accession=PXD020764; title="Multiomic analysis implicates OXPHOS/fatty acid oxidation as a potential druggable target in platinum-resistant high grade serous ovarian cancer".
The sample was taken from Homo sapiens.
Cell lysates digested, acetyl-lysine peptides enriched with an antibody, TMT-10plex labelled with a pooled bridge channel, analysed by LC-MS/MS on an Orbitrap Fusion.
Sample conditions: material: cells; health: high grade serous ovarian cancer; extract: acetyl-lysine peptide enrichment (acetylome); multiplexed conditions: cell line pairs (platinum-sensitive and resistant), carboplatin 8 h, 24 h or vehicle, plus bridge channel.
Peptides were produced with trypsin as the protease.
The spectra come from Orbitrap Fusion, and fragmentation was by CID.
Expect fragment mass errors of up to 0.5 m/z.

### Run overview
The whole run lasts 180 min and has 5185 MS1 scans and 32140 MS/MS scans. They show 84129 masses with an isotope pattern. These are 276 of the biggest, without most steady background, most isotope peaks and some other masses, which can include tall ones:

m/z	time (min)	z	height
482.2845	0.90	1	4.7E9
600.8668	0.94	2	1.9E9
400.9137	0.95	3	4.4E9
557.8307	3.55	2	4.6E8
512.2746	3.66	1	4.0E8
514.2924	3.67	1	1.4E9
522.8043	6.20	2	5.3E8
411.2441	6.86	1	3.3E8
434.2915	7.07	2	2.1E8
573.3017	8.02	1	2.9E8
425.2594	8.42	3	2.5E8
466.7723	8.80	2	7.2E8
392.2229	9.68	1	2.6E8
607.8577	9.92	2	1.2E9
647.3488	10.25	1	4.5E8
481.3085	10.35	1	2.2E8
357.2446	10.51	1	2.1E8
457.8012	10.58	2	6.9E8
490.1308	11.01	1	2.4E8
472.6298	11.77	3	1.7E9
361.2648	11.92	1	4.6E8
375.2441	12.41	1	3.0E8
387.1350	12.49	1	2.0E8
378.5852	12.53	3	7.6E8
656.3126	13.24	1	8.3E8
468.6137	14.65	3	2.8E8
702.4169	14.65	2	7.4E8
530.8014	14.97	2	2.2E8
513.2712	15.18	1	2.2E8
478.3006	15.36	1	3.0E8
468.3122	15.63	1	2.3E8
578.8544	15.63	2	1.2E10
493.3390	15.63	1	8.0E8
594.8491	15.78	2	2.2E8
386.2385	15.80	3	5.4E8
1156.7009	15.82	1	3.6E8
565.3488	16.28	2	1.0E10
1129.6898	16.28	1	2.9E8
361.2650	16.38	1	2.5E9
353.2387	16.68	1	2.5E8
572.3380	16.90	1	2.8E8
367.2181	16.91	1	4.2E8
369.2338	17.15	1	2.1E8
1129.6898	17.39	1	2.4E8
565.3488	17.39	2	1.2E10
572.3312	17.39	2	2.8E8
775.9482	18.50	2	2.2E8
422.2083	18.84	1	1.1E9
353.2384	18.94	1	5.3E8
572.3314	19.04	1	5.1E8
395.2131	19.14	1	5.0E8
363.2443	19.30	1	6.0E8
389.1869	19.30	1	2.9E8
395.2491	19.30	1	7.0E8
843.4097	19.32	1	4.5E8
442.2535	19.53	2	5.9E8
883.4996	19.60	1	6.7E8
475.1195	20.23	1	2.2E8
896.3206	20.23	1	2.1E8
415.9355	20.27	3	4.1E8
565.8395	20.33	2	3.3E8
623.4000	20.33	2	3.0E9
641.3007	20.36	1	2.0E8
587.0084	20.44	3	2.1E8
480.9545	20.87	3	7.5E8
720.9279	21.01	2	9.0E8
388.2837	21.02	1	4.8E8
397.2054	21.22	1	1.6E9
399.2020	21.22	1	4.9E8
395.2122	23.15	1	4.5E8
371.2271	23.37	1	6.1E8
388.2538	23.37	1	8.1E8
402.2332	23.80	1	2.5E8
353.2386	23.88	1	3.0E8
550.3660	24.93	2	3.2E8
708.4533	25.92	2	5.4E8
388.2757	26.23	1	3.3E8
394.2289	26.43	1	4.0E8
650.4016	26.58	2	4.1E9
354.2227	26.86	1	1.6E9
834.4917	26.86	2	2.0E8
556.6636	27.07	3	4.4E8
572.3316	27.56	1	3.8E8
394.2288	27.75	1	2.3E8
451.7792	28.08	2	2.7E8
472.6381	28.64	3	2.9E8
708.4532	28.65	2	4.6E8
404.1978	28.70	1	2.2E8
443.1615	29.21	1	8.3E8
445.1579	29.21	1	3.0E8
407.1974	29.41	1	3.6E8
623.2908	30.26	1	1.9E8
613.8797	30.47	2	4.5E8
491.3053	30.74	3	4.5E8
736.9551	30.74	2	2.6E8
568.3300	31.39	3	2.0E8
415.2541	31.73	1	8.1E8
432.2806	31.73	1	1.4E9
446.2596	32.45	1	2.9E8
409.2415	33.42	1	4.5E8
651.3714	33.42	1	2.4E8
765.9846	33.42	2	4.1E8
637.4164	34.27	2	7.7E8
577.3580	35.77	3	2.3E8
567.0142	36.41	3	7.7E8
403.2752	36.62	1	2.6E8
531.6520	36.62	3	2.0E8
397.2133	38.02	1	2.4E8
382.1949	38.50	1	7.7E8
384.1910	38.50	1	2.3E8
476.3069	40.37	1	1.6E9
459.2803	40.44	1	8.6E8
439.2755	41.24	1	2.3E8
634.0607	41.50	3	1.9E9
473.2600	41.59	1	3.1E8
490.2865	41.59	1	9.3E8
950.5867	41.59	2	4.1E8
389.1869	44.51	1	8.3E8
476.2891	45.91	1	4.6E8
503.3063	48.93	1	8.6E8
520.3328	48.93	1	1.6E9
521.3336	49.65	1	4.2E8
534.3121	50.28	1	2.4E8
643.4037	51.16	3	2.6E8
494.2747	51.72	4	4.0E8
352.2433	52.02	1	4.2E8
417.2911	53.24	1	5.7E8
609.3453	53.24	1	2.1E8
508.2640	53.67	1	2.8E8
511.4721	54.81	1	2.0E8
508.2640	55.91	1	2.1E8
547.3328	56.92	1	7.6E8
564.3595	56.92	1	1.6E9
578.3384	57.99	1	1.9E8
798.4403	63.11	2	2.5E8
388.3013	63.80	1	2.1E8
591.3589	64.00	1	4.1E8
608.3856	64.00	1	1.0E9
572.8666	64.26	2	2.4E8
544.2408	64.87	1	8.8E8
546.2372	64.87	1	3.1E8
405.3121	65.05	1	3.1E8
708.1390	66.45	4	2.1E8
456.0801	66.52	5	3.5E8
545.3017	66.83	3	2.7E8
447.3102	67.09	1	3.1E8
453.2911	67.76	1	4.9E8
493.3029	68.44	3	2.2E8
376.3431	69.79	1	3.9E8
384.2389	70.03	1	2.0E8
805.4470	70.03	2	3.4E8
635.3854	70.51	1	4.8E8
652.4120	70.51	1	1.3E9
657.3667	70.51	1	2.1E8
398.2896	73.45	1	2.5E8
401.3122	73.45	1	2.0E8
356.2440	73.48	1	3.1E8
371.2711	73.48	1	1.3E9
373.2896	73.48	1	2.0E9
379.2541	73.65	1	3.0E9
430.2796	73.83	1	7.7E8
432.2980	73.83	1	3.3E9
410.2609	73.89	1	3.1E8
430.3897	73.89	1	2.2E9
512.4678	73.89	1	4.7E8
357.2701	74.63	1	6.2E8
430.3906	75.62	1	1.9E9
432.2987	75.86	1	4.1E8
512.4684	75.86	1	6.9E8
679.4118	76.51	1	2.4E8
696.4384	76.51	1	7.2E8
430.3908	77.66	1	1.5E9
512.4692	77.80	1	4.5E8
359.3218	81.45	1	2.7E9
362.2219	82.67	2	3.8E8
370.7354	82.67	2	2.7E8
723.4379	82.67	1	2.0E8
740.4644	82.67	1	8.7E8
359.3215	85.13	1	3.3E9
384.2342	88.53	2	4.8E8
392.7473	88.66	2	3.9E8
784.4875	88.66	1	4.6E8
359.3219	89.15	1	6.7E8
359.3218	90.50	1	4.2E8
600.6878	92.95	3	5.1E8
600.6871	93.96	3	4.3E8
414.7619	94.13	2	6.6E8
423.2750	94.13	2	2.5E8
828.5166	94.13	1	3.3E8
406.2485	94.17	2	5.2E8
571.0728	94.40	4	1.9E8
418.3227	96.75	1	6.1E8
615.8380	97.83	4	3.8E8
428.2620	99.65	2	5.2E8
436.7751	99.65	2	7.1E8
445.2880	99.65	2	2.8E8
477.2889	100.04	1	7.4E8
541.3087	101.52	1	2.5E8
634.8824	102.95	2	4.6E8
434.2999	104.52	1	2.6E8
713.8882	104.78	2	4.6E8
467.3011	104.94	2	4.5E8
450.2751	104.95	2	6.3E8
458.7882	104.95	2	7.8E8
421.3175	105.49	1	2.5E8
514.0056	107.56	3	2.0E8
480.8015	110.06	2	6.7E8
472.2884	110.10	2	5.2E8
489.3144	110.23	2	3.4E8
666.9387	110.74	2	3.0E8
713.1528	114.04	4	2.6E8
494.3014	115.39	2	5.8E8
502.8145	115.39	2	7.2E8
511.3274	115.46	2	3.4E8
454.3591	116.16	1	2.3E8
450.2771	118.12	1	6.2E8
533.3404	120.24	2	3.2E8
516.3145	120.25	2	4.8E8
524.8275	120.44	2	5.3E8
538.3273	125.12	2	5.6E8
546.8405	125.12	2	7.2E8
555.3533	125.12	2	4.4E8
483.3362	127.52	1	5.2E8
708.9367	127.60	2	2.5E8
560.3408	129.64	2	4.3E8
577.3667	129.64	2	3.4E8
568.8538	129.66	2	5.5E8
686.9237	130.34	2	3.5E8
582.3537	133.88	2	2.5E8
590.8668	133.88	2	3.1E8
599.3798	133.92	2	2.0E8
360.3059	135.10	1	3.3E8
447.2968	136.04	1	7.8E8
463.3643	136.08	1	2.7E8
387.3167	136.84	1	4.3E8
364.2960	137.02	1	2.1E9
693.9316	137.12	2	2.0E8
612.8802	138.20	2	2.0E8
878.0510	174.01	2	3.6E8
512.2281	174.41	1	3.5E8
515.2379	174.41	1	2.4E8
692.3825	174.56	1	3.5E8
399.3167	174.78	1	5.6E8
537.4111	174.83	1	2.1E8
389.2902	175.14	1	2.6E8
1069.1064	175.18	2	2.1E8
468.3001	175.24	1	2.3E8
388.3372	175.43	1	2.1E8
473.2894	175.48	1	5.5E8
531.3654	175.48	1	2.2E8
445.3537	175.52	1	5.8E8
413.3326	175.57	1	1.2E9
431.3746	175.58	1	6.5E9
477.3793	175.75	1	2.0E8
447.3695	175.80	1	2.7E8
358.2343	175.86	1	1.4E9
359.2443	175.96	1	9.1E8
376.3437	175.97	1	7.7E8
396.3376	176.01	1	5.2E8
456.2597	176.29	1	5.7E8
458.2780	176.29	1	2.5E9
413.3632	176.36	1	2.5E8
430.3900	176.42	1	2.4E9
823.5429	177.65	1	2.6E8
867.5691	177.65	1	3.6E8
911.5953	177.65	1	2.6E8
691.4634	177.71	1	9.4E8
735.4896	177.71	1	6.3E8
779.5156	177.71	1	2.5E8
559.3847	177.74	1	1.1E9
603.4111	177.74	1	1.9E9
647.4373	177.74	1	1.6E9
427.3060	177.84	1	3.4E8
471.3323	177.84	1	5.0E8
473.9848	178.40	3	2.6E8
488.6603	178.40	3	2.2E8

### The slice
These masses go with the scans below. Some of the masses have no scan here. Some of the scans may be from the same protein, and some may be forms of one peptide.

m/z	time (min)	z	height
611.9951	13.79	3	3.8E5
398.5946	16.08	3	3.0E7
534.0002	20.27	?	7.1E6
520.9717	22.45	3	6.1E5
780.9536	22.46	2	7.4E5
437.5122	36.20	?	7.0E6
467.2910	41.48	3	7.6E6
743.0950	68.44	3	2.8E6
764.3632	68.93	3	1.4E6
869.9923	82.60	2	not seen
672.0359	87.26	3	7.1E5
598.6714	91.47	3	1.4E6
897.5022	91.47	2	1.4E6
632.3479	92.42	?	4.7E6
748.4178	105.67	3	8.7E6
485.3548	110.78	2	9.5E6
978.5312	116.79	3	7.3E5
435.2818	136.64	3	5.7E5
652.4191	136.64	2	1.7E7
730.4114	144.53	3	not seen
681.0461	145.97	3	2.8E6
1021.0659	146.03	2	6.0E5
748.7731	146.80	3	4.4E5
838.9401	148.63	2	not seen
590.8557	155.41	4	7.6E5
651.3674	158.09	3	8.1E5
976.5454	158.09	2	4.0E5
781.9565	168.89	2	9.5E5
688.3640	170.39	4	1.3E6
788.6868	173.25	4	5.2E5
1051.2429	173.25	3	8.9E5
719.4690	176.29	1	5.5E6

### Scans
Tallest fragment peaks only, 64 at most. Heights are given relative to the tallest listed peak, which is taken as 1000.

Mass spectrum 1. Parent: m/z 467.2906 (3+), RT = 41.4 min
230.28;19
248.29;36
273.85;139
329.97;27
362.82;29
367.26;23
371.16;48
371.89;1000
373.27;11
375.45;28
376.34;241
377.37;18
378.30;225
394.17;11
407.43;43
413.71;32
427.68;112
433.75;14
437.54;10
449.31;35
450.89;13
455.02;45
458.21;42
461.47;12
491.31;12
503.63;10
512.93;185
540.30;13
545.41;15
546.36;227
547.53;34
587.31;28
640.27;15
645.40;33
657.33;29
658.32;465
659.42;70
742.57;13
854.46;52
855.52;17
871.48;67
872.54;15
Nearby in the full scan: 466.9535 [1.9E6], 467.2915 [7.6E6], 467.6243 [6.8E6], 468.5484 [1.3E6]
Peptide: [TMT6plex]-VEEAPVK[Acetyl]K[TMT6plex] 0.99
Protein: Biorientation of chromosomes in cell division protein 1-like 1 (BOD1L1, Q8NFC6)
Interpreted peaks: y1 at 376.34; y2 at 546.36; y2(2+) at 273.85; y3 at 645.40; y4(2+) at 371.89; y5(2+) at 407.43; b2 at 458.21; b3 at 587.31; b4 at 658.32; b5(2+) at 378.30; b6 at 854.46; b6(2+) at 427.68; b7(2+) at 512.93; y1 M+1 at 377.37; y2 M+1 at 547.53; b4 M+1 at 659.42; b6 M+1 at 855.52

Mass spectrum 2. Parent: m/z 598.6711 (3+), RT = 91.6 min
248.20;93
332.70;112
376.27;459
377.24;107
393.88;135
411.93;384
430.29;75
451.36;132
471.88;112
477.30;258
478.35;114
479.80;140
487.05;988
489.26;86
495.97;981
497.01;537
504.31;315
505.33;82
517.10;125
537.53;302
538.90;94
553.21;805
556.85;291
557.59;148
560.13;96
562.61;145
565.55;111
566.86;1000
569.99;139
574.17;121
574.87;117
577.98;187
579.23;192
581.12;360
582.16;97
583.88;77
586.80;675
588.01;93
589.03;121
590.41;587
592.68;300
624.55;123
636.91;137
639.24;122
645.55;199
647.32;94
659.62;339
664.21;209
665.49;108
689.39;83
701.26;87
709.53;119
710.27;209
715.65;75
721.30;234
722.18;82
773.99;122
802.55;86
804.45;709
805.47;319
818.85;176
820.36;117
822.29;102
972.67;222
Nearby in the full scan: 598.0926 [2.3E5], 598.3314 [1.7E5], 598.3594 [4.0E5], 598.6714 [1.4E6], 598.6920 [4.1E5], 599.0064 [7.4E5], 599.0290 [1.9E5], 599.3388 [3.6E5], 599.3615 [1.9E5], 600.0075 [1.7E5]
Peptide: [TMT6plex]-LNISFPATGC[Carbamidomethyl]QK[TMT6plex] 0.99
Protein: Small ribosomal subunit protein eS6 (RPS6, P62753)
Interpreted peaks: y1 at 376.27; y2 at 504.31; y3 at 664.21; y3(2+) at 332.70; y4 at 721.30; y5 at 822.29; y5(2+) at 411.93; y7(2+) at 495.97; b5 at 804.45; b6(2+) at 451.36; b7(2+) at 487.05; b8(2+) at 537.53; y3-NH3 at 647.32; b10-H2O(2+) at 636.91; p-H2O(3+) at 592.68; y1 M+1 at 377.24; y2 M+1 at 505.33; y4 M+1 at 722.18; b5 M+1 at 805.47

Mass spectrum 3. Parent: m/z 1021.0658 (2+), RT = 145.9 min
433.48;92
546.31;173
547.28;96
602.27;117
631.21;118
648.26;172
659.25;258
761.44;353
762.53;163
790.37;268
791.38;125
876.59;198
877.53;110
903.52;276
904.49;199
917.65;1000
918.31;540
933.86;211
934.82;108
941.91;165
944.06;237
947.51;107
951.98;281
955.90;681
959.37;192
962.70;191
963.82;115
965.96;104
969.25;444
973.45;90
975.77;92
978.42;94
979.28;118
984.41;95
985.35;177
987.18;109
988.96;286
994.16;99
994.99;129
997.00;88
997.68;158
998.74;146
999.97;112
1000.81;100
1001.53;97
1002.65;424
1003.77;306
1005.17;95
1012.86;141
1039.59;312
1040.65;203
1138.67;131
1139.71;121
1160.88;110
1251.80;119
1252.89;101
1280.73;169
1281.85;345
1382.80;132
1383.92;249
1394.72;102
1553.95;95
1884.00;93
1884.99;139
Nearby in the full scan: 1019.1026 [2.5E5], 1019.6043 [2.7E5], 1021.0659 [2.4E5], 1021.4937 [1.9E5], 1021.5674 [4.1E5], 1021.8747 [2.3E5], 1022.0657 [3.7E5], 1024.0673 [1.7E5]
Peptide: [TMT6plex]-GAMGIMLVYDITNGK[TMT6plex] 0.99
Protein: Ras-related protein Rab-10 (RAB10, P61026)
Interpreted peaks: y2 at 433.48; y4 at 648.26; y5 at 761.44; y6 at 876.59; y7 at 1039.59; y8 at 1138.67; y9 at 1251.80; y10 at 1382.80; b4 at 546.31; b5 at 659.25; b6 at 790.37; b7 at 903.52; b8 at 1002.65; b10 at 1280.73; b6 M+1 at 791.38; y6 M+1 at 877.53; b7 M+1 at 904.49; b8 M+1 at 1003.77; y7 M+1 at 1040.65; y9 M+1 at 1252.89

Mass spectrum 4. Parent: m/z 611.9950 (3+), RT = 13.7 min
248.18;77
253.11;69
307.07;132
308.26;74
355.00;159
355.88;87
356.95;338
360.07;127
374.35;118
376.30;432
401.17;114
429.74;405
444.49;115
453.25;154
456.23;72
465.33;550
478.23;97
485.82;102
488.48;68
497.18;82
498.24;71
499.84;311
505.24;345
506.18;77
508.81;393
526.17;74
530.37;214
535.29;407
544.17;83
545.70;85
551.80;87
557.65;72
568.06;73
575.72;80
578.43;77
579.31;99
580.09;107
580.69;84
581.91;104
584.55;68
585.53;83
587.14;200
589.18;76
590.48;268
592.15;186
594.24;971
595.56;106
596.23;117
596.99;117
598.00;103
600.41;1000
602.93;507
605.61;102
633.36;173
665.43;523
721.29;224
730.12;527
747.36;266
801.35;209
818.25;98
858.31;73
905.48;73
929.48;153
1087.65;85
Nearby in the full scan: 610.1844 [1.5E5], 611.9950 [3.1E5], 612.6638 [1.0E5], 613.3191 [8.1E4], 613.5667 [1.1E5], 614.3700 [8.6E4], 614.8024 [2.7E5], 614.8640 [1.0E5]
Peptide: [TMT6plex]-GGTADK[Acetyl]GASANQEK[TMT6plex] 0.99
Protein: Protein AF-17 (MLLT6, P55198)
Interpreted peaks: y1 at 376.30; y2 at 505.24; y2(2+) at 253.11; y3 at 633.36; y4 at 747.36; y4(2+) at 374.35; y6 at 905.48; y6(2+) at 453.25; b6 at 801.35; b6(2+) at 401.17; b7 at 858.31; b7(2+) at 429.74; b8 at 929.48; b8(2+) at 465.33; b9(2+) at 508.81; b10 at 1087.65; b10(2+) at 544.17; b12(2+) at 665.43; b13(2+) at 730.12; b8-H2O(2+) at 456.23; b9-H2O(2+) at 499.84; b10-H2O(2+) at 535.29; y2 M+1 at 506.18

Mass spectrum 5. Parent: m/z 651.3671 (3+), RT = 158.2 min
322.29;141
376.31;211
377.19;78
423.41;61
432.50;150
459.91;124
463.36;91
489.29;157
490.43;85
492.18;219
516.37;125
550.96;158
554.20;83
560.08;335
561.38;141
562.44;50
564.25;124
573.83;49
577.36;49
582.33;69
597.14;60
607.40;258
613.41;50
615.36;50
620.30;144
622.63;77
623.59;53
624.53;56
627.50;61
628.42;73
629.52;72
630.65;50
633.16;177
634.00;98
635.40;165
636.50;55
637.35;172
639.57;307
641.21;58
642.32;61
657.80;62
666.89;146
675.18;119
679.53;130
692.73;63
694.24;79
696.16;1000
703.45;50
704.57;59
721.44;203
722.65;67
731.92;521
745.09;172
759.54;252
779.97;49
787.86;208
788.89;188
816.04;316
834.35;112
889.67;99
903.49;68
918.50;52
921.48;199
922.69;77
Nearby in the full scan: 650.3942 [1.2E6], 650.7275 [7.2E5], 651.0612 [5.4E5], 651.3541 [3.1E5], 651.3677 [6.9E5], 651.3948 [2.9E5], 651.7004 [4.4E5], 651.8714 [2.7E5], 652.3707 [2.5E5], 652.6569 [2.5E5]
Peptide: [TMT6plex]-VSGSINMLSLTQGLFR 0.99
Protein: Small ribosomal subunit protein uS5m (MRPS5, P82675)
Interpreted peaks: y2 at 322.29; y4 at 492.18; y5 at 620.30; y6 at 721.44; y7 at 834.35; y8 at 921.48; b7 at 918.50; b8(2+) at 516.37; b9(2+) at 560.08; b11(2+) at 666.89; b13(2+) at 759.54; b14(2+) at 816.04; b15(2+) at 889.67; y6-H2O at 703.45; b9-H2O(2+) at 550.96; b10-H2O(2+) at 607.40

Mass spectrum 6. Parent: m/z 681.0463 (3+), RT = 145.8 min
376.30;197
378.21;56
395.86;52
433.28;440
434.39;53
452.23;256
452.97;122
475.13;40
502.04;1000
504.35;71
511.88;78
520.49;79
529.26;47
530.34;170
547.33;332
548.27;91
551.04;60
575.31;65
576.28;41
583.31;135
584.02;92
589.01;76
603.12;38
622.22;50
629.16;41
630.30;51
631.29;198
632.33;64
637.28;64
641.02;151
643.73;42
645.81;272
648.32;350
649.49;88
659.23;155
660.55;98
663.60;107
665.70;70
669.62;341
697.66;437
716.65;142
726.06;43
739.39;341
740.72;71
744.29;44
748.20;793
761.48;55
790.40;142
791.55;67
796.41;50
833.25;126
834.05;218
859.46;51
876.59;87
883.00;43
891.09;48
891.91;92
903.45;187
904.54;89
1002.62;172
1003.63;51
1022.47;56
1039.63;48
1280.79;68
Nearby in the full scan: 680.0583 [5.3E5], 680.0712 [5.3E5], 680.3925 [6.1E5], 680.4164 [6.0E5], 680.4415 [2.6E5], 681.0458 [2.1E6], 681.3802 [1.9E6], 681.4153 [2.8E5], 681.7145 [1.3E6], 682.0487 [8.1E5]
The same neutral mass as scan 3, in a different charge state and at about the same time. Shared peaks include scan 3's b7, b8, b10, y2, y4, y5, y6 and y7.
Peptide: [TMT6plex]-GAMGIMLVYDITNGK[TMT6plex] 0.99
Protein: Ras-related protein Rab-10 (RAB10, P61026)
Interpreted peaks: y1 at 376.30; y2 at 433.28; y3 at 547.33; y4 at 648.32; y5 at 761.48; y6 at 876.59; y7 at 1039.63; y7(2+) at 520.49; b5 at 659.23; b6 at 790.40; b7 at 903.45; b7(2+) at 452.23; b8 at 1002.62; b8(2+) at 502.04; b9(2+) at 583.31; b10 at 1280.79; b10(2+) at 641.02; b11(2+) at 697.66; y3-NH3 at 530.34; y4-H2O at 630.30; y6-NH3 at 859.46; y4-NH3 or a5 at 631.29; b12-H2O(2+) or y11-H2O(2+) at 739.39; b12(2+) or y11(2+) at 748.20; y2 M+1 at 434.39; y3 M+1 at 548.27; y4 M+1 at 649.49; b6 M+1 at 791.55; b7 M+1 at 904.54; b8 M+1 at 1003.63

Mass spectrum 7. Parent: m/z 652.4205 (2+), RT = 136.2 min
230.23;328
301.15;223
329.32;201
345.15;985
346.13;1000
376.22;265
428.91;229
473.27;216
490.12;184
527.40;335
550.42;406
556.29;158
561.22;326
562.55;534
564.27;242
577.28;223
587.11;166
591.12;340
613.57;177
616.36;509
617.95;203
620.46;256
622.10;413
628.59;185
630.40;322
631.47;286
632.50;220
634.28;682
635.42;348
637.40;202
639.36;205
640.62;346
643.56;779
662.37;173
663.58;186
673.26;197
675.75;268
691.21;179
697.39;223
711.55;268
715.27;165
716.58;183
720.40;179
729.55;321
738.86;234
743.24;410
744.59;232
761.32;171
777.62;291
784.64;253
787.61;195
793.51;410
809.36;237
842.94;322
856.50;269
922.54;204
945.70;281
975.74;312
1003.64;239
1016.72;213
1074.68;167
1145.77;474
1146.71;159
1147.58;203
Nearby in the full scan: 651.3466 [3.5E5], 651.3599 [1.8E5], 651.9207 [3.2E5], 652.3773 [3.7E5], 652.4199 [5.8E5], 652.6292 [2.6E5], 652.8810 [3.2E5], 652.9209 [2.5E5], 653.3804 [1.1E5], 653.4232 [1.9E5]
Peptide: [TMT6plex]-AFLLSLAALR 0.90
Protein: 5'-3' exonuclease PLD3 (PLD3, Q8IV08)
Interpreted peaks: y6 at 630.40; y7 at 743.24; y8(2+) at 428.91; y9 at 1003.64; b1 at 301.15; b3 at 561.22; b5 at 761.32; b7 at 945.70; b8 at 1016.72; y8 or b6-H2O at 856.50; p-H2O(2+) at 643.56

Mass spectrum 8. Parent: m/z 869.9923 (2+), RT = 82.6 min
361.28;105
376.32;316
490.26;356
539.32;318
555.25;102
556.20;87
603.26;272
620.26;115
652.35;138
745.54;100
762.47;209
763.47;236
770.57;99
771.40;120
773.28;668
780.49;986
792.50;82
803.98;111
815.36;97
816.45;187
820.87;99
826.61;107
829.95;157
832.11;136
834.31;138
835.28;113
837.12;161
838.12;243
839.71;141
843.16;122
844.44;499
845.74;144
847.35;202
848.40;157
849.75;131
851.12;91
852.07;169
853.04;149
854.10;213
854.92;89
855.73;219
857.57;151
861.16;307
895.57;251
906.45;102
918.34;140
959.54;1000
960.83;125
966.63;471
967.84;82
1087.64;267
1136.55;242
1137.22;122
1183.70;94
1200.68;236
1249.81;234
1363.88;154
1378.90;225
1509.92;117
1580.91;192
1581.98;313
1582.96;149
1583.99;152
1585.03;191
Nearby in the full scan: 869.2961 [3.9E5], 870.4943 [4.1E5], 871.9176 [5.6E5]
Peptide: [TMT6plex]-MELK[Acetyl]ADQLYK[TMT6plex] 0.99
Protein: Pyruvate dehydrogenase E1 component subunit alpha, somatic form, mitochondrial (PDHA1, P08559) (or a close relative)
Interpreted peaks: y1 at 376.32; y2 at 539.32; y3 at 652.35; y4 at 780.49; y5 at 895.57; y6 at 966.63; y7 at 1136.55; y8 at 1249.81; y9 at 1378.90; b1 at 361.28; b2 at 490.26; b3 at 603.26; b4 at 773.28; b5 at 844.44; b6 at 959.54; b7 at 1087.64; b8 at 1200.68; b9 at 1363.88; y4-H2O at 762.47; y4-NH3 at 763.47; b8-NH3 at 1183.70; a4 at 745.54; p-H2O(2+) at 861.16

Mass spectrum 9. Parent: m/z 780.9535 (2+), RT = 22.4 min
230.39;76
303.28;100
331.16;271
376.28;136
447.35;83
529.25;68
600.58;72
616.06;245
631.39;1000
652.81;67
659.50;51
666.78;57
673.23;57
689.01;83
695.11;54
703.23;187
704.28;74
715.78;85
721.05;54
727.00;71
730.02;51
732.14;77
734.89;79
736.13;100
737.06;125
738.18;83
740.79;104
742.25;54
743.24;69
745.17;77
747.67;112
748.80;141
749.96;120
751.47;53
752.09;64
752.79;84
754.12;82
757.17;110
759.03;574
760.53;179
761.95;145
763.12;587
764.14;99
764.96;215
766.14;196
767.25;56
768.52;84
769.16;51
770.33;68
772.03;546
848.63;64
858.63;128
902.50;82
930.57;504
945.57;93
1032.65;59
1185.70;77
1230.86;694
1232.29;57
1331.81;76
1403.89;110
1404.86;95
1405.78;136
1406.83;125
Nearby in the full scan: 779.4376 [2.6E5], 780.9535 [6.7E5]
Peptide: [TMT6plex]-TPTSSGK[Acetyl]PSAK[TMT6plex] 0.99
Protein: DNA topoisomerase 2-beta (TOP2B, Q02880)
Interpreted peaks: y1 at 376.28; y2 at 447.35; y4 at 631.39; y6 at 858.63; y7 at 945.57; y8 at 1032.65; y10 at 1230.86; b1 at 331.16; b3 at 529.25; b5 at 703.23; b6 at 760.53; b7 at 930.57; b10 at 1185.70; b6-H2O at 742.25; a1 at 303.28; a7 at 902.50; y10(2+) or b4 at 616.06; p-H2O(2+) at 772.03; b5 M+1 at 704.28

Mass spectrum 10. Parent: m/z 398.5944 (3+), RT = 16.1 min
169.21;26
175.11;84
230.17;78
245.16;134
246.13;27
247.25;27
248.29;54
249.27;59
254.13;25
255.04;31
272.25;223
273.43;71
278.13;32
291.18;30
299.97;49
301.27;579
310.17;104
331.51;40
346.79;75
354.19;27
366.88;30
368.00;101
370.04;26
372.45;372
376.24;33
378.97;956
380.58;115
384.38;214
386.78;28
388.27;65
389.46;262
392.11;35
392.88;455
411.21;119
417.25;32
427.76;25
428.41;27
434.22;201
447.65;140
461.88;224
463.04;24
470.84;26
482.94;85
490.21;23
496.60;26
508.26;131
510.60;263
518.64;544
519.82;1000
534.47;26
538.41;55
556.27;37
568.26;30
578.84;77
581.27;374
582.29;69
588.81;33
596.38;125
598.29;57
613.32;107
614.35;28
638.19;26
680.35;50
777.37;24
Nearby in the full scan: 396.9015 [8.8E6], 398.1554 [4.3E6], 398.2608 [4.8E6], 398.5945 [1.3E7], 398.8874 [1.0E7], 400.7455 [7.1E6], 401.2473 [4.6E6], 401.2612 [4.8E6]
Peptide: [TMT6plex]-AVPVK[Acetyl]RPR 0.99
Protein: RNA-binding protein Raly (RALY, Q9UKM9)
Interpreted peaks: y1 at 175.11; y2 at 272.25; y3 at 428.41; y4 at 598.29; y7(2+) at 447.65; b1 at 301.27; b4 at 596.38; b6(2+) at 461.88; b7(2+) at 510.60; y3-NH3 at 411.21; a2 at 372.45; p-H2O(3+) at 392.88

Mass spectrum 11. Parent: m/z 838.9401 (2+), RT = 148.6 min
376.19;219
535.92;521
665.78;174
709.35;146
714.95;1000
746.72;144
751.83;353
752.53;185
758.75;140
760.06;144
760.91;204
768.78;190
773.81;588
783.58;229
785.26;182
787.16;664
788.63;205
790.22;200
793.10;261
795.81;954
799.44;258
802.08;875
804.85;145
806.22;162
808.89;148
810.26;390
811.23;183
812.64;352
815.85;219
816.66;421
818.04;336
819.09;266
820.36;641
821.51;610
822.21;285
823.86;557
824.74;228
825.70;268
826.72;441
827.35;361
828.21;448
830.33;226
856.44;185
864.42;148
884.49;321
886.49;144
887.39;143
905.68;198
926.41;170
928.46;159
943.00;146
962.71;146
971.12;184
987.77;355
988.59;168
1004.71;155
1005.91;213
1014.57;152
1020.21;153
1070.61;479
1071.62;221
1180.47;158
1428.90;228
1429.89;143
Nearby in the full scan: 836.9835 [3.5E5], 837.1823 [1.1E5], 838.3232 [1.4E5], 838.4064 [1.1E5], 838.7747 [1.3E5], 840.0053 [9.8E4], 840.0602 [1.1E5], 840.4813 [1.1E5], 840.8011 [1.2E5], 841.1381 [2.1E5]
Peptide: no confident match

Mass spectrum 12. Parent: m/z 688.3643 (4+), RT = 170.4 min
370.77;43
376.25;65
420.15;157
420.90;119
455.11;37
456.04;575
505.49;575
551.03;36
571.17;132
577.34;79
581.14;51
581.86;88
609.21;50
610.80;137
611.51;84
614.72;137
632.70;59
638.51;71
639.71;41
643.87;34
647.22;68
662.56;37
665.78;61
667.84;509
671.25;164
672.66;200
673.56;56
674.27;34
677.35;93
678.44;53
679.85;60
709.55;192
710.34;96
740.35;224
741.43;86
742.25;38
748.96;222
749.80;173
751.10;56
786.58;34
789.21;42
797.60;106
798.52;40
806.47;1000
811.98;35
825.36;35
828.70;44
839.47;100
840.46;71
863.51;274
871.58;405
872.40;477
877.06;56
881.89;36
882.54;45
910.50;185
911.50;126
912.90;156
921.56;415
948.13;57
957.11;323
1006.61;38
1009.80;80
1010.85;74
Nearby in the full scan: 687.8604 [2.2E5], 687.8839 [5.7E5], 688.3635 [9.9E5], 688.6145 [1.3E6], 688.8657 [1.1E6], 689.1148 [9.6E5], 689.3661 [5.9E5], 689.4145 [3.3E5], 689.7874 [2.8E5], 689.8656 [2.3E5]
Peptide: [TMT6plex]-SFIYVAVMNYLPTLEFSHPHR 0.99
Protein: 5'-3' exonuclease PLD3 (PLD3, Q8IV08)
Interpreted peaks: y10(2+) at 610.80; y11(2+) at 667.84; y12(2+) at 748.96; y14(2+) at 871.58; y17(3+) at 671.25; b3 at 577.34; b4 at 740.35; b5 at 839.47; b6 at 910.50; b6(2+) at 456.04; b7(2+) at 505.49; b10(2+) at 709.55; b4 M+1 at 741.43; b6 M+1 at 911.50

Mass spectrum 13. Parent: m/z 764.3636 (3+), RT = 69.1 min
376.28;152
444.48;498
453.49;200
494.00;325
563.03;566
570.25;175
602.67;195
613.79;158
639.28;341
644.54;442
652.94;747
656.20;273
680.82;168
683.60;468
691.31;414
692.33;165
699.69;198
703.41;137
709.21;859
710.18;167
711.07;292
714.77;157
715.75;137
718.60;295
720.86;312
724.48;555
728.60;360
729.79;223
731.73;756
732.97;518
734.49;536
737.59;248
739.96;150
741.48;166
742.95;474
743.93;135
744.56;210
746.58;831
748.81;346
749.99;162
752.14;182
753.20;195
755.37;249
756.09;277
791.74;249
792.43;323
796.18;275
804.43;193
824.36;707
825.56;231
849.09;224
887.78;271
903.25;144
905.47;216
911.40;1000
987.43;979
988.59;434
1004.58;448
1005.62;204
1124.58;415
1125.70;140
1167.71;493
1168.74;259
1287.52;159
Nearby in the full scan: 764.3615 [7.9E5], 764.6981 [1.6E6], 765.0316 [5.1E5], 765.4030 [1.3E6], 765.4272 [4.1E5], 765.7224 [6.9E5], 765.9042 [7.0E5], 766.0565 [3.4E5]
Peptide: [TMT6plex]-FEGQITVYHYDGGPC[Carbamidomethyl]YR 0.99
Protein: Adenylyltransferase and sulfurtransferase MOCS3 (MOCS3, O95396)
Interpreted peaks: y6 at 709.21; y7 at 824.36; y8 at 987.43; y9 at 1124.58; y9(2+) at 563.03; y10 at 1287.52; y10(2+) at 644.54; y12(2+) at 744.56; y16(3+) at 639.28; b5 at 804.43; b6 at 905.47; b7 at 1004.58; b8 at 1167.71; b9(2+) at 652.94; b10(2+) at 734.49; b13(2+) at 849.09; b4 or y6-H2O at 691.31; y6 M+1 at 710.18; y8 M+1 at 988.59; b7 M+1 at 1005.62; y9 M+1 at 1125.70; b8 M+1 at 1168.74

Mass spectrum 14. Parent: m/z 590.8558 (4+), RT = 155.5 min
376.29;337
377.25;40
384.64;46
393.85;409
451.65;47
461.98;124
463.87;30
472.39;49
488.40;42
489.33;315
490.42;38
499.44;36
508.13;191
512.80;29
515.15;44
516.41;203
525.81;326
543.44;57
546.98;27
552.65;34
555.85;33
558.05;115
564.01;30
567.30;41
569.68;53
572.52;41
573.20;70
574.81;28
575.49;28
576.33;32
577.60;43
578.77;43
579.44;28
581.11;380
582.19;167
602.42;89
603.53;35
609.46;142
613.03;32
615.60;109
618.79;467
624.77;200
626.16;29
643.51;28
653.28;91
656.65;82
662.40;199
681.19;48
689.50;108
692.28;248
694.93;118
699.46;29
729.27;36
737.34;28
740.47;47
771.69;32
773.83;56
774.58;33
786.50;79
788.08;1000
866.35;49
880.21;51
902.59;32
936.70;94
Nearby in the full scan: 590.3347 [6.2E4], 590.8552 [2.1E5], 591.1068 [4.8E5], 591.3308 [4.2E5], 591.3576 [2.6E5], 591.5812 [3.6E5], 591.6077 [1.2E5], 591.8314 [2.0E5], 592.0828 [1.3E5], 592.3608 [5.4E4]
Peptide: [TMT6plex]-GLLINFIHHNWPSLLK[TMT6plex] 0.99
Protein: DNA topoisomerase 2-beta (TOP2B, Q02880)
Interpreted peaks: y1 at 376.29; y2 at 489.33; y3 at 602.42; y4 at 689.50; y5 at 786.50; y5(2+) at 393.85; y15(3+) at 692.28; b5 at 740.47; b10(2+) at 694.93; b11(2+) at 788.08; b11(3+) at 525.81; b12(3+) at 558.05; b14(2+) at 936.70; b14(3+) at 624.77; b15(3+) at 662.40; y1 M+1 at 377.25; y2 M+1 at 490.42; y3 M+1 at 603.53

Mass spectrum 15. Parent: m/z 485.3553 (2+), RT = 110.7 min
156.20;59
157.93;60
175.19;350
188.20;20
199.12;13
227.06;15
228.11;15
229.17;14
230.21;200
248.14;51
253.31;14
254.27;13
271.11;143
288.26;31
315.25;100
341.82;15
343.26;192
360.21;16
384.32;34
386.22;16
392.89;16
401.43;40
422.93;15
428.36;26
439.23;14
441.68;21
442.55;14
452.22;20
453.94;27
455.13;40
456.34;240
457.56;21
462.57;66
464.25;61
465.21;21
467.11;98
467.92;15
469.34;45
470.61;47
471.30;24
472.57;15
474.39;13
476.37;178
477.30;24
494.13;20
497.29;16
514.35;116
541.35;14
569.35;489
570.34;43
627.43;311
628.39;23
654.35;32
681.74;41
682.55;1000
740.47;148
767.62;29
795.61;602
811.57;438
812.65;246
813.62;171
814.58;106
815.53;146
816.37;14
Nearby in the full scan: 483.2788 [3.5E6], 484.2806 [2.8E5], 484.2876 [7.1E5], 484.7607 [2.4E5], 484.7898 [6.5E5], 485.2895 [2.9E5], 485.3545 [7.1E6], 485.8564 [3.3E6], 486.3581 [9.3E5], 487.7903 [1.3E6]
Peptide: no confident match

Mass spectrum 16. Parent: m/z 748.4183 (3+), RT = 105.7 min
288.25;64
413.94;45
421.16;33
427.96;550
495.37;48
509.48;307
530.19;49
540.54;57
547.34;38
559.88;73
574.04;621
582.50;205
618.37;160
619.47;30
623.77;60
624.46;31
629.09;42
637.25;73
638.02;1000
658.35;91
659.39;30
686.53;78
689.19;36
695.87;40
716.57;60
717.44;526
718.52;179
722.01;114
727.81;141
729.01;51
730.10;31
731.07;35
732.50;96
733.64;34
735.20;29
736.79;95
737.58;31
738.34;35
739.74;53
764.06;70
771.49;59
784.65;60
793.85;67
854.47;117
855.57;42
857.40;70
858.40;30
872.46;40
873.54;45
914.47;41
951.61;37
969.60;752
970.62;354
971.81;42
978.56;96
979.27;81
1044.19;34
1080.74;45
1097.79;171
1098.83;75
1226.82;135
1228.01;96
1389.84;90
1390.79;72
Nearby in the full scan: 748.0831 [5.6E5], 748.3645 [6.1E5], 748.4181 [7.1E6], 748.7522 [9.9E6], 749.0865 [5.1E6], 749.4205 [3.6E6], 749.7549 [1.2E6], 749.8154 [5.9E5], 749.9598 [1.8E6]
Peptide: [TMT6plex]-FVAAVHYEQPTIQIELR 0.99
Protein: Tumor-associated calcium signal transducer 2 (TACSTD2, P09758)
Interpreted peaks: y2 at 288.25; y5 at 658.35; y6 at 771.49; y7 at 872.46; y8 at 969.60; y9 at 1097.79; y10 at 1226.82; y11 at 1389.84; y12(2+) at 764.06; b3 at 547.34; b4 at 618.37; b5 at 717.44; b6 at 854.47; b6(2+) at 427.96; b7(2+) at 509.48; b8(2+) at 574.04; b9(2+) at 638.02; b11(2+) at 736.79; b13(2+) at 857.40; b15(2+) at 978.56; y8-H2O at 951.61; b11-H2O(2+) at 727.81; b4 M+1 at 619.47; y5 M+1 at 659.39; b5 M+1 at 718.52; y8 M+1 at 970.62; y9 M+1 at 1098.83; y10 M+1 at 1228.01; y11 M+1 at 1390.79

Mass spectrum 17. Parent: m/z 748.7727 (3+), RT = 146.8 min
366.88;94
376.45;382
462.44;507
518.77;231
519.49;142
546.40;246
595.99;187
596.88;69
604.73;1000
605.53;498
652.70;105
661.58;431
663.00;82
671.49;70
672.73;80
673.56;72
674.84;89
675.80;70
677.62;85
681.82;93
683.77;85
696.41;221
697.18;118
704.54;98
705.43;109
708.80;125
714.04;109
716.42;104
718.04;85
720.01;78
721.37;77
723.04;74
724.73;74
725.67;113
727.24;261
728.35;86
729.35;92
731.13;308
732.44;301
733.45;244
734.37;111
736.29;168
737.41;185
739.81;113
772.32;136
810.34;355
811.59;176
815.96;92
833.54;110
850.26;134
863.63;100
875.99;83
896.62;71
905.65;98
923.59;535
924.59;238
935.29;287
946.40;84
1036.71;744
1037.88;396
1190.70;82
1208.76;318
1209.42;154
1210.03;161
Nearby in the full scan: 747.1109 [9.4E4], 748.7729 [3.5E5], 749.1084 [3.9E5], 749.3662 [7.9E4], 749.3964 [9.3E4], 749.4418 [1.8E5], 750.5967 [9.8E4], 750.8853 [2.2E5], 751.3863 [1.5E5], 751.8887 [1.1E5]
Peptide: [TMT6plex]-VGVDPLIIPTDYWK[Acetyl]K[TMT6plex] 0.99
Protein: Xaa-Pro aminopeptidase 1 (XPNPEP1, Q9NQW7)
Interpreted peaks: y1 at 376.45; y2 at 546.40; y3 at 732.44; y3(2+) at 366.88; y7 at 1208.76; y7(2+) at 604.73; y8(2+) at 661.58; y9(2+) at 718.04; b7 at 923.59; b7(2+) at 462.44; b8 at 1036.71; b8(2+) at 518.77; b13(2+) at 850.26; b14(2+) at 935.29; y7-H2O at 1190.70; y7-H2O(2+) at 595.99; b7 M+1 at 924.59; b8 M+1 at 1037.88

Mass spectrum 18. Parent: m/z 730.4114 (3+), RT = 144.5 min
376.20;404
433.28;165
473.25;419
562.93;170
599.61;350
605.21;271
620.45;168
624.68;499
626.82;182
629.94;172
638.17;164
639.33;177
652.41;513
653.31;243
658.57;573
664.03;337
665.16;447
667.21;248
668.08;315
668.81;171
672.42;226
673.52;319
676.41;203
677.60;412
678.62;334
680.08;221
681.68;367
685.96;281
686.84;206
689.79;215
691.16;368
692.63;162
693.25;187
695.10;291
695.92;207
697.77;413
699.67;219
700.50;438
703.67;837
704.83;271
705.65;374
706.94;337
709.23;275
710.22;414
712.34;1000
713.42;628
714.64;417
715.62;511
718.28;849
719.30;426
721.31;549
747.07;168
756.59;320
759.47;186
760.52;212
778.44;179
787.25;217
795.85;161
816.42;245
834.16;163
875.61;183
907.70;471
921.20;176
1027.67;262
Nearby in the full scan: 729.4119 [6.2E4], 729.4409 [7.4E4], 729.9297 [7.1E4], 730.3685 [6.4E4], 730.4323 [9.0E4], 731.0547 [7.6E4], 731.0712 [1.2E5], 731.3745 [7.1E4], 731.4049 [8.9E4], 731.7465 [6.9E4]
Peptide: no reliable match

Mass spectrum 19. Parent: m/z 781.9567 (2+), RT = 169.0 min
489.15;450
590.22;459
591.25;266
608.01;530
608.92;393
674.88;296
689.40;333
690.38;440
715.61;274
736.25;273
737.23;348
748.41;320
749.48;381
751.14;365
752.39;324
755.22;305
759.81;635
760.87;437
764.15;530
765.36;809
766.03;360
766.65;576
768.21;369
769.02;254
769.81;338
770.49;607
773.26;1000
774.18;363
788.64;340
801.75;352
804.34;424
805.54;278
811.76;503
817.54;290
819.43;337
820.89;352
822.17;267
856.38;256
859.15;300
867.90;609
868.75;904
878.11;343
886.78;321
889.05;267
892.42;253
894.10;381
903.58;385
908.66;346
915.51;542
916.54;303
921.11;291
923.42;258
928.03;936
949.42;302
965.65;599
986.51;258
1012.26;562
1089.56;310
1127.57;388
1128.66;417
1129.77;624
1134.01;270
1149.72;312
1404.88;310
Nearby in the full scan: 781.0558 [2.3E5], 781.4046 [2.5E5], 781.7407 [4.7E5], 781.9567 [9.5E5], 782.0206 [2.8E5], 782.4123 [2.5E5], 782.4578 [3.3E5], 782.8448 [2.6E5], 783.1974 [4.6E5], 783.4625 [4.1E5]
Peptide: [TMT6plex]-ALYLVNWIWR 0.90
Protein: ER lumen protein-retaining receptor 2 (KDELR2, P33947)
Interpreted peaks: y7 at 986.51; y8 at 1149.72; b4 at 690.38; b6 at 903.58; b7 at 1089.56; y6-NH3 at 856.38; p-H2O(2+) at 773.26

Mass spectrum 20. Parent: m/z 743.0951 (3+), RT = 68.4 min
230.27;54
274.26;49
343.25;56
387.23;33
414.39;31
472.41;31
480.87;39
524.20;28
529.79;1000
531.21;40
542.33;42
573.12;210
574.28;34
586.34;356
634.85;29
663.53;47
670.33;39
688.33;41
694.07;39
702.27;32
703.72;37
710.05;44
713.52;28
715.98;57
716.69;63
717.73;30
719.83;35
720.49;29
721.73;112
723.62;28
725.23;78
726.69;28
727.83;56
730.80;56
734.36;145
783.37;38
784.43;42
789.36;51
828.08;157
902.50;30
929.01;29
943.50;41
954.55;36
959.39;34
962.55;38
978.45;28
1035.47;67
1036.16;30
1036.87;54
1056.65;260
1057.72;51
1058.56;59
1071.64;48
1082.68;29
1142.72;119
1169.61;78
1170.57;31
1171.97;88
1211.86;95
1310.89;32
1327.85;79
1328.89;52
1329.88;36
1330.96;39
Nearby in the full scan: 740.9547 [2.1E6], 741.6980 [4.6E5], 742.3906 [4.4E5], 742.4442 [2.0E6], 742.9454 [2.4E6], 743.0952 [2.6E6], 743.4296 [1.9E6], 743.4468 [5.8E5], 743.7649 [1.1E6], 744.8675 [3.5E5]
Peptide: [TMT6plex]-K[Acetyl]GEK[TMT6plex]DIPGLTDTTVPR 0.99
Protein: Small ribosomal subunit protein eS6 (RPS6, P62753)
Interpreted peaks: y5 at 573.12; y6 at 688.33; y7 at 789.36; y8 at 902.50; y9 at 959.39; y10 at 1056.65; y11 at 1169.61; b3 at 586.34; b4 at 943.50; b5 at 1058.56; b5(2+) at 529.79; b8(2+) at 663.53; b11(2+) at 828.08; b13(2+) at 929.01; y6-H2O at 670.33; y5 M+1 at 574.28; y10 M+1 at 1057.72; y11 M+1 at 1170.57

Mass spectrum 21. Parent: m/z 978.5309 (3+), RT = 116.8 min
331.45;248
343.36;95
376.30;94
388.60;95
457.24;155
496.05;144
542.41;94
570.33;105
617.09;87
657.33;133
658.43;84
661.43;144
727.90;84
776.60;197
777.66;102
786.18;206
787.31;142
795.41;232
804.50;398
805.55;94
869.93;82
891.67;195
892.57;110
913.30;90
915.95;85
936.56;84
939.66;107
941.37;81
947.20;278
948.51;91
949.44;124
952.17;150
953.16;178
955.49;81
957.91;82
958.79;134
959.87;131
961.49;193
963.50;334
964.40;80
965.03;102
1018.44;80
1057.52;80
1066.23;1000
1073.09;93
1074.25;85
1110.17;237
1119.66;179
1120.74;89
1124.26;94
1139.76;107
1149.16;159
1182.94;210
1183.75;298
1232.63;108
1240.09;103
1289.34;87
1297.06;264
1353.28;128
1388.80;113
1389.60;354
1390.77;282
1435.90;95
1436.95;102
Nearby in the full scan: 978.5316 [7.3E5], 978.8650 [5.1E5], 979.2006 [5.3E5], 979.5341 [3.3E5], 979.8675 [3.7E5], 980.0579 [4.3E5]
Peptide: [TMT6plex]-LNISFPATGC[Carbamidomethyl]QK[Acetyl]LIEVDDERK[TMT6plex] 0.99
Protein: Small ribosomal subunit protein eS6 (RPS6, P62753)
Interpreted peaks: y1 at 376.30; y3 at 661.43; y3(2+) at 331.45; y4 at 776.60; y5 at 891.67; y6(2+) at 496.05; y7 at 1119.66; y8 at 1232.63; y8(2+) at 617.09; y18(2+) at 1182.94; b1 at 343.36; b2 at 457.24; b3 at 570.33; b4 at 657.33; b5 at 804.50; b12(2+) at 795.41; y16-NH3(2+) at 1057.52; b7-NH3 at 955.49; b15-H2O(2+) at 963.50; a3 at 542.41; y4 M+1 at 777.66; b5 M+1 at 805.55; y5 M+1 at 892.57; y7 M+1 at 1120.74

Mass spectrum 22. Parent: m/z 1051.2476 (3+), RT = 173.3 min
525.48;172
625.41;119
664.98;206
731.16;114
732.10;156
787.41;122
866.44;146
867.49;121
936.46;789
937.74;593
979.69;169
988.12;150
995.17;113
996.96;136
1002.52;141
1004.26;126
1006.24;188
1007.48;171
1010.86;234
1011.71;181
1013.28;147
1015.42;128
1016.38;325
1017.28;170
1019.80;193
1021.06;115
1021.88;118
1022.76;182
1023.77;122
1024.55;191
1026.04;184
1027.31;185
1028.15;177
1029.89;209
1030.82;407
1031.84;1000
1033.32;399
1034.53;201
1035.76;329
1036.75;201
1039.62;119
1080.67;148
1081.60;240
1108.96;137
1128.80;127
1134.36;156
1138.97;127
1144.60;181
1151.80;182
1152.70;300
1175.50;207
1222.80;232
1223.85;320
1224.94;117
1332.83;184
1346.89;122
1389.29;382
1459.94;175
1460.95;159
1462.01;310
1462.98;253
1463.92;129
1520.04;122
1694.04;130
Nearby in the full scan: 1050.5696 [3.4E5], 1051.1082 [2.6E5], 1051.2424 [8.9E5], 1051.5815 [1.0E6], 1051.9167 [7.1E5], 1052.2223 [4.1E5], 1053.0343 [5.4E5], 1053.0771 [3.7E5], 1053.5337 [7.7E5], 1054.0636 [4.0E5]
Peptide: [TMT6plex]-EEATFELPSLLSSGPAAAATLQLTVLHR 0.90
Protein: Rab11 family-interacting protein 1 (RAB11FIP1, Q6WKZ4)
Interpreted peaks: y5 at 625.41; y7 at 866.44; y8 at 979.69; y9 at 1080.67; y10 at 1151.80; y11 at 1222.80; y14 at 1462.01; y22(2+) at 1108.96; y26(2+) at 1332.83; b6 at 936.46; b11 at 1459.94; b10 or y13-H2O at 1346.89; b11 M+1 at 1460.95; y14 M+1 at 1462.98

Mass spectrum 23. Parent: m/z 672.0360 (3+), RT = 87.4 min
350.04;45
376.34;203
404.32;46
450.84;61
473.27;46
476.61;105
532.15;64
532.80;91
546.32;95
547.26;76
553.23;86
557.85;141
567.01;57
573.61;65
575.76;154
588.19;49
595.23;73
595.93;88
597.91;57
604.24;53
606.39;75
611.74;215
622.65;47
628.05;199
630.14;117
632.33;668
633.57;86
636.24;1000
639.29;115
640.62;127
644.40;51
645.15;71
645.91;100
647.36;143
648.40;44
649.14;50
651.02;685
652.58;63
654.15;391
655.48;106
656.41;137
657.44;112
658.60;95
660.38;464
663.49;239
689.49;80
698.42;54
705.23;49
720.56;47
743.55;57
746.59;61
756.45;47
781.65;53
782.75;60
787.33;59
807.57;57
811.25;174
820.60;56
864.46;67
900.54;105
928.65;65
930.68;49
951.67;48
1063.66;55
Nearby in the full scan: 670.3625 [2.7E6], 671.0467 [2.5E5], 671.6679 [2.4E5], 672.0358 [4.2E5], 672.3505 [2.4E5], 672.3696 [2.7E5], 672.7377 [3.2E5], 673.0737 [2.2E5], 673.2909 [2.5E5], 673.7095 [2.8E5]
Peptide: [TMT6plex]-VSLEEIYSGC[Carbamidomethyl]TK[Acetyl]K[TMT6plex] 0.99
Protein: DnaJ homolog subfamily B member 1 (DNAJB1, P25685)
Interpreted peaks: y1 at 376.34; y2 at 546.32; y3 at 647.36; y4 at 807.57; y5 at 864.46; y6 at 951.67; y6(2+) at 476.61; y7(2+) at 557.85; y10(2+) at 743.55; b5 at 787.33; b6 at 900.54; b6(2+) at 450.84; b7 at 1063.66; b8(2+) at 575.76; y3 M+1 at 648.40

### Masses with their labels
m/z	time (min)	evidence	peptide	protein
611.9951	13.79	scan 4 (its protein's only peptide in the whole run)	[TMT6plex]-GGTADK[Acetyl]GASANQEK[TMT6plex]	MLLT6 (rests on one peptide)
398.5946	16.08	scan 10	[TMT6plex]-AVPVK[Acetyl]RPR	RALY
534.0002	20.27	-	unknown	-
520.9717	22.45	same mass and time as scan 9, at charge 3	[TMT6plex]-TPTSSGK[Acetyl]PSAK[TMT6plex]	TOP2B
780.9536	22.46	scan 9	[TMT6plex]-TPTSSGK[Acetyl]PSAK[TMT6plex]	TOP2B
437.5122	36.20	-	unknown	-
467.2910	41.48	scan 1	[TMT6plex]-VEEAPVK[Acetyl]K[TMT6plex]	BOD1L1
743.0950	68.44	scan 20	[TMT6plex]-K[Acetyl]GEK[TMT6plex]DIPGLTDTTVPR	RPS6
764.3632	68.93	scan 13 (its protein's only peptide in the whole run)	[TMT6plex]-FEGQITVYHYDGGPC[Carbamidomethyl]YR	MOCS3 (rests on one peptide)
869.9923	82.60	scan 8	[TMT6plex]-MELK[Acetyl]ADQLYK[TMT6plex]	PDHA1 (or a close relative)
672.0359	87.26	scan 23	[TMT6plex]-VSLEEIYSGC[Carbamidomethyl]TK[Acetyl]K[TMT6plex]	DNAJB1
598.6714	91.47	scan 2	[TMT6plex]-LNISFPATGC[Carbamidomethyl]QK[TMT6plex]	RPS6
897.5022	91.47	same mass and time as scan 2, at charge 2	[TMT6plex]-LNISFPATGC[Carbamidomethyl]QK[TMT6plex]	RPS6
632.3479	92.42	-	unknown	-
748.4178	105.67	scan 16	[TMT6plex]-FVAAVHYEQPTIQIELR	TACSTD2
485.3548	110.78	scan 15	unknown	-
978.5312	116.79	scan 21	[TMT6plex]-LNISFPATGC[Carbamidomethyl]QK[Acetyl]LIEVDDERK[TMT6plex]	RPS6
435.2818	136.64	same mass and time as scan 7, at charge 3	[TMT6plex]-AFLLSLAALR	PLD3
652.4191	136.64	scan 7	[TMT6plex]-AFLLSLAALR	PLD3
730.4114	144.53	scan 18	unknown	-
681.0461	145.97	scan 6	[TMT6plex]-GAMGIMLVYDITNGK[TMT6plex]	RAB10
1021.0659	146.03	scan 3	[TMT6plex]-GAMGIMLVYDITNGK[TMT6plex]	RAB10
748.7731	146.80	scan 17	[TMT6plex]-VGVDPLIIPTDYWK[Acetyl]K[TMT6plex]	XPNPEP1
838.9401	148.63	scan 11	unknown	-
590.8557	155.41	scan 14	[TMT6plex]-GLLINFIHHNWPSLLK[TMT6plex]	TOP2B
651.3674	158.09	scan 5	[TMT6plex]-VSGSINMLSLTQGLFR	MRPS5
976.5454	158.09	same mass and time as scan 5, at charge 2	[TMT6plex]-VSGSINMLSLTQGLFR	MRPS5
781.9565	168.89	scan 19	[TMT6plex]-ALYLVNWIWR	KDELR2
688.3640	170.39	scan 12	[TMT6plex]-SFIYVAVMNYLPTLEFSHPHR	PLD3
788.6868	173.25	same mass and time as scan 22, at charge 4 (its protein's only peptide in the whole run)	[TMT6plex]-EEATFELPSLLSSGPAAAATLQLTVLHR	RAB11FIP1 (rests on one peptide)
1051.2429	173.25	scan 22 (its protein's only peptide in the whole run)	[TMT6plex]-EEATFELPSLLSSGPAAAATLQLTVLHR	RAB11FIP1 (rests on one peptide)
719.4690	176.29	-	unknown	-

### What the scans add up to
- Scans 2, 20 and 21: 3 peptides of Small ribosomal subunit protein eS6 (RPS6, P62753). These scans cover residues 3-23 and 116-131 of its 249 residues.
- Scans 7 and 12: 2 peptides of 5'-3' exonuclease PLD3 (PLD3, Q8IV08). These scans cover residues 320-340 and 376-385 of its 490 residues.
- Scans 9 and 14: 2 peptides of DNA topoisomerase 2-beta (TOP2B, Q02880). These scans cover residues 572-587 and 1317-1327 of its 1626 residues.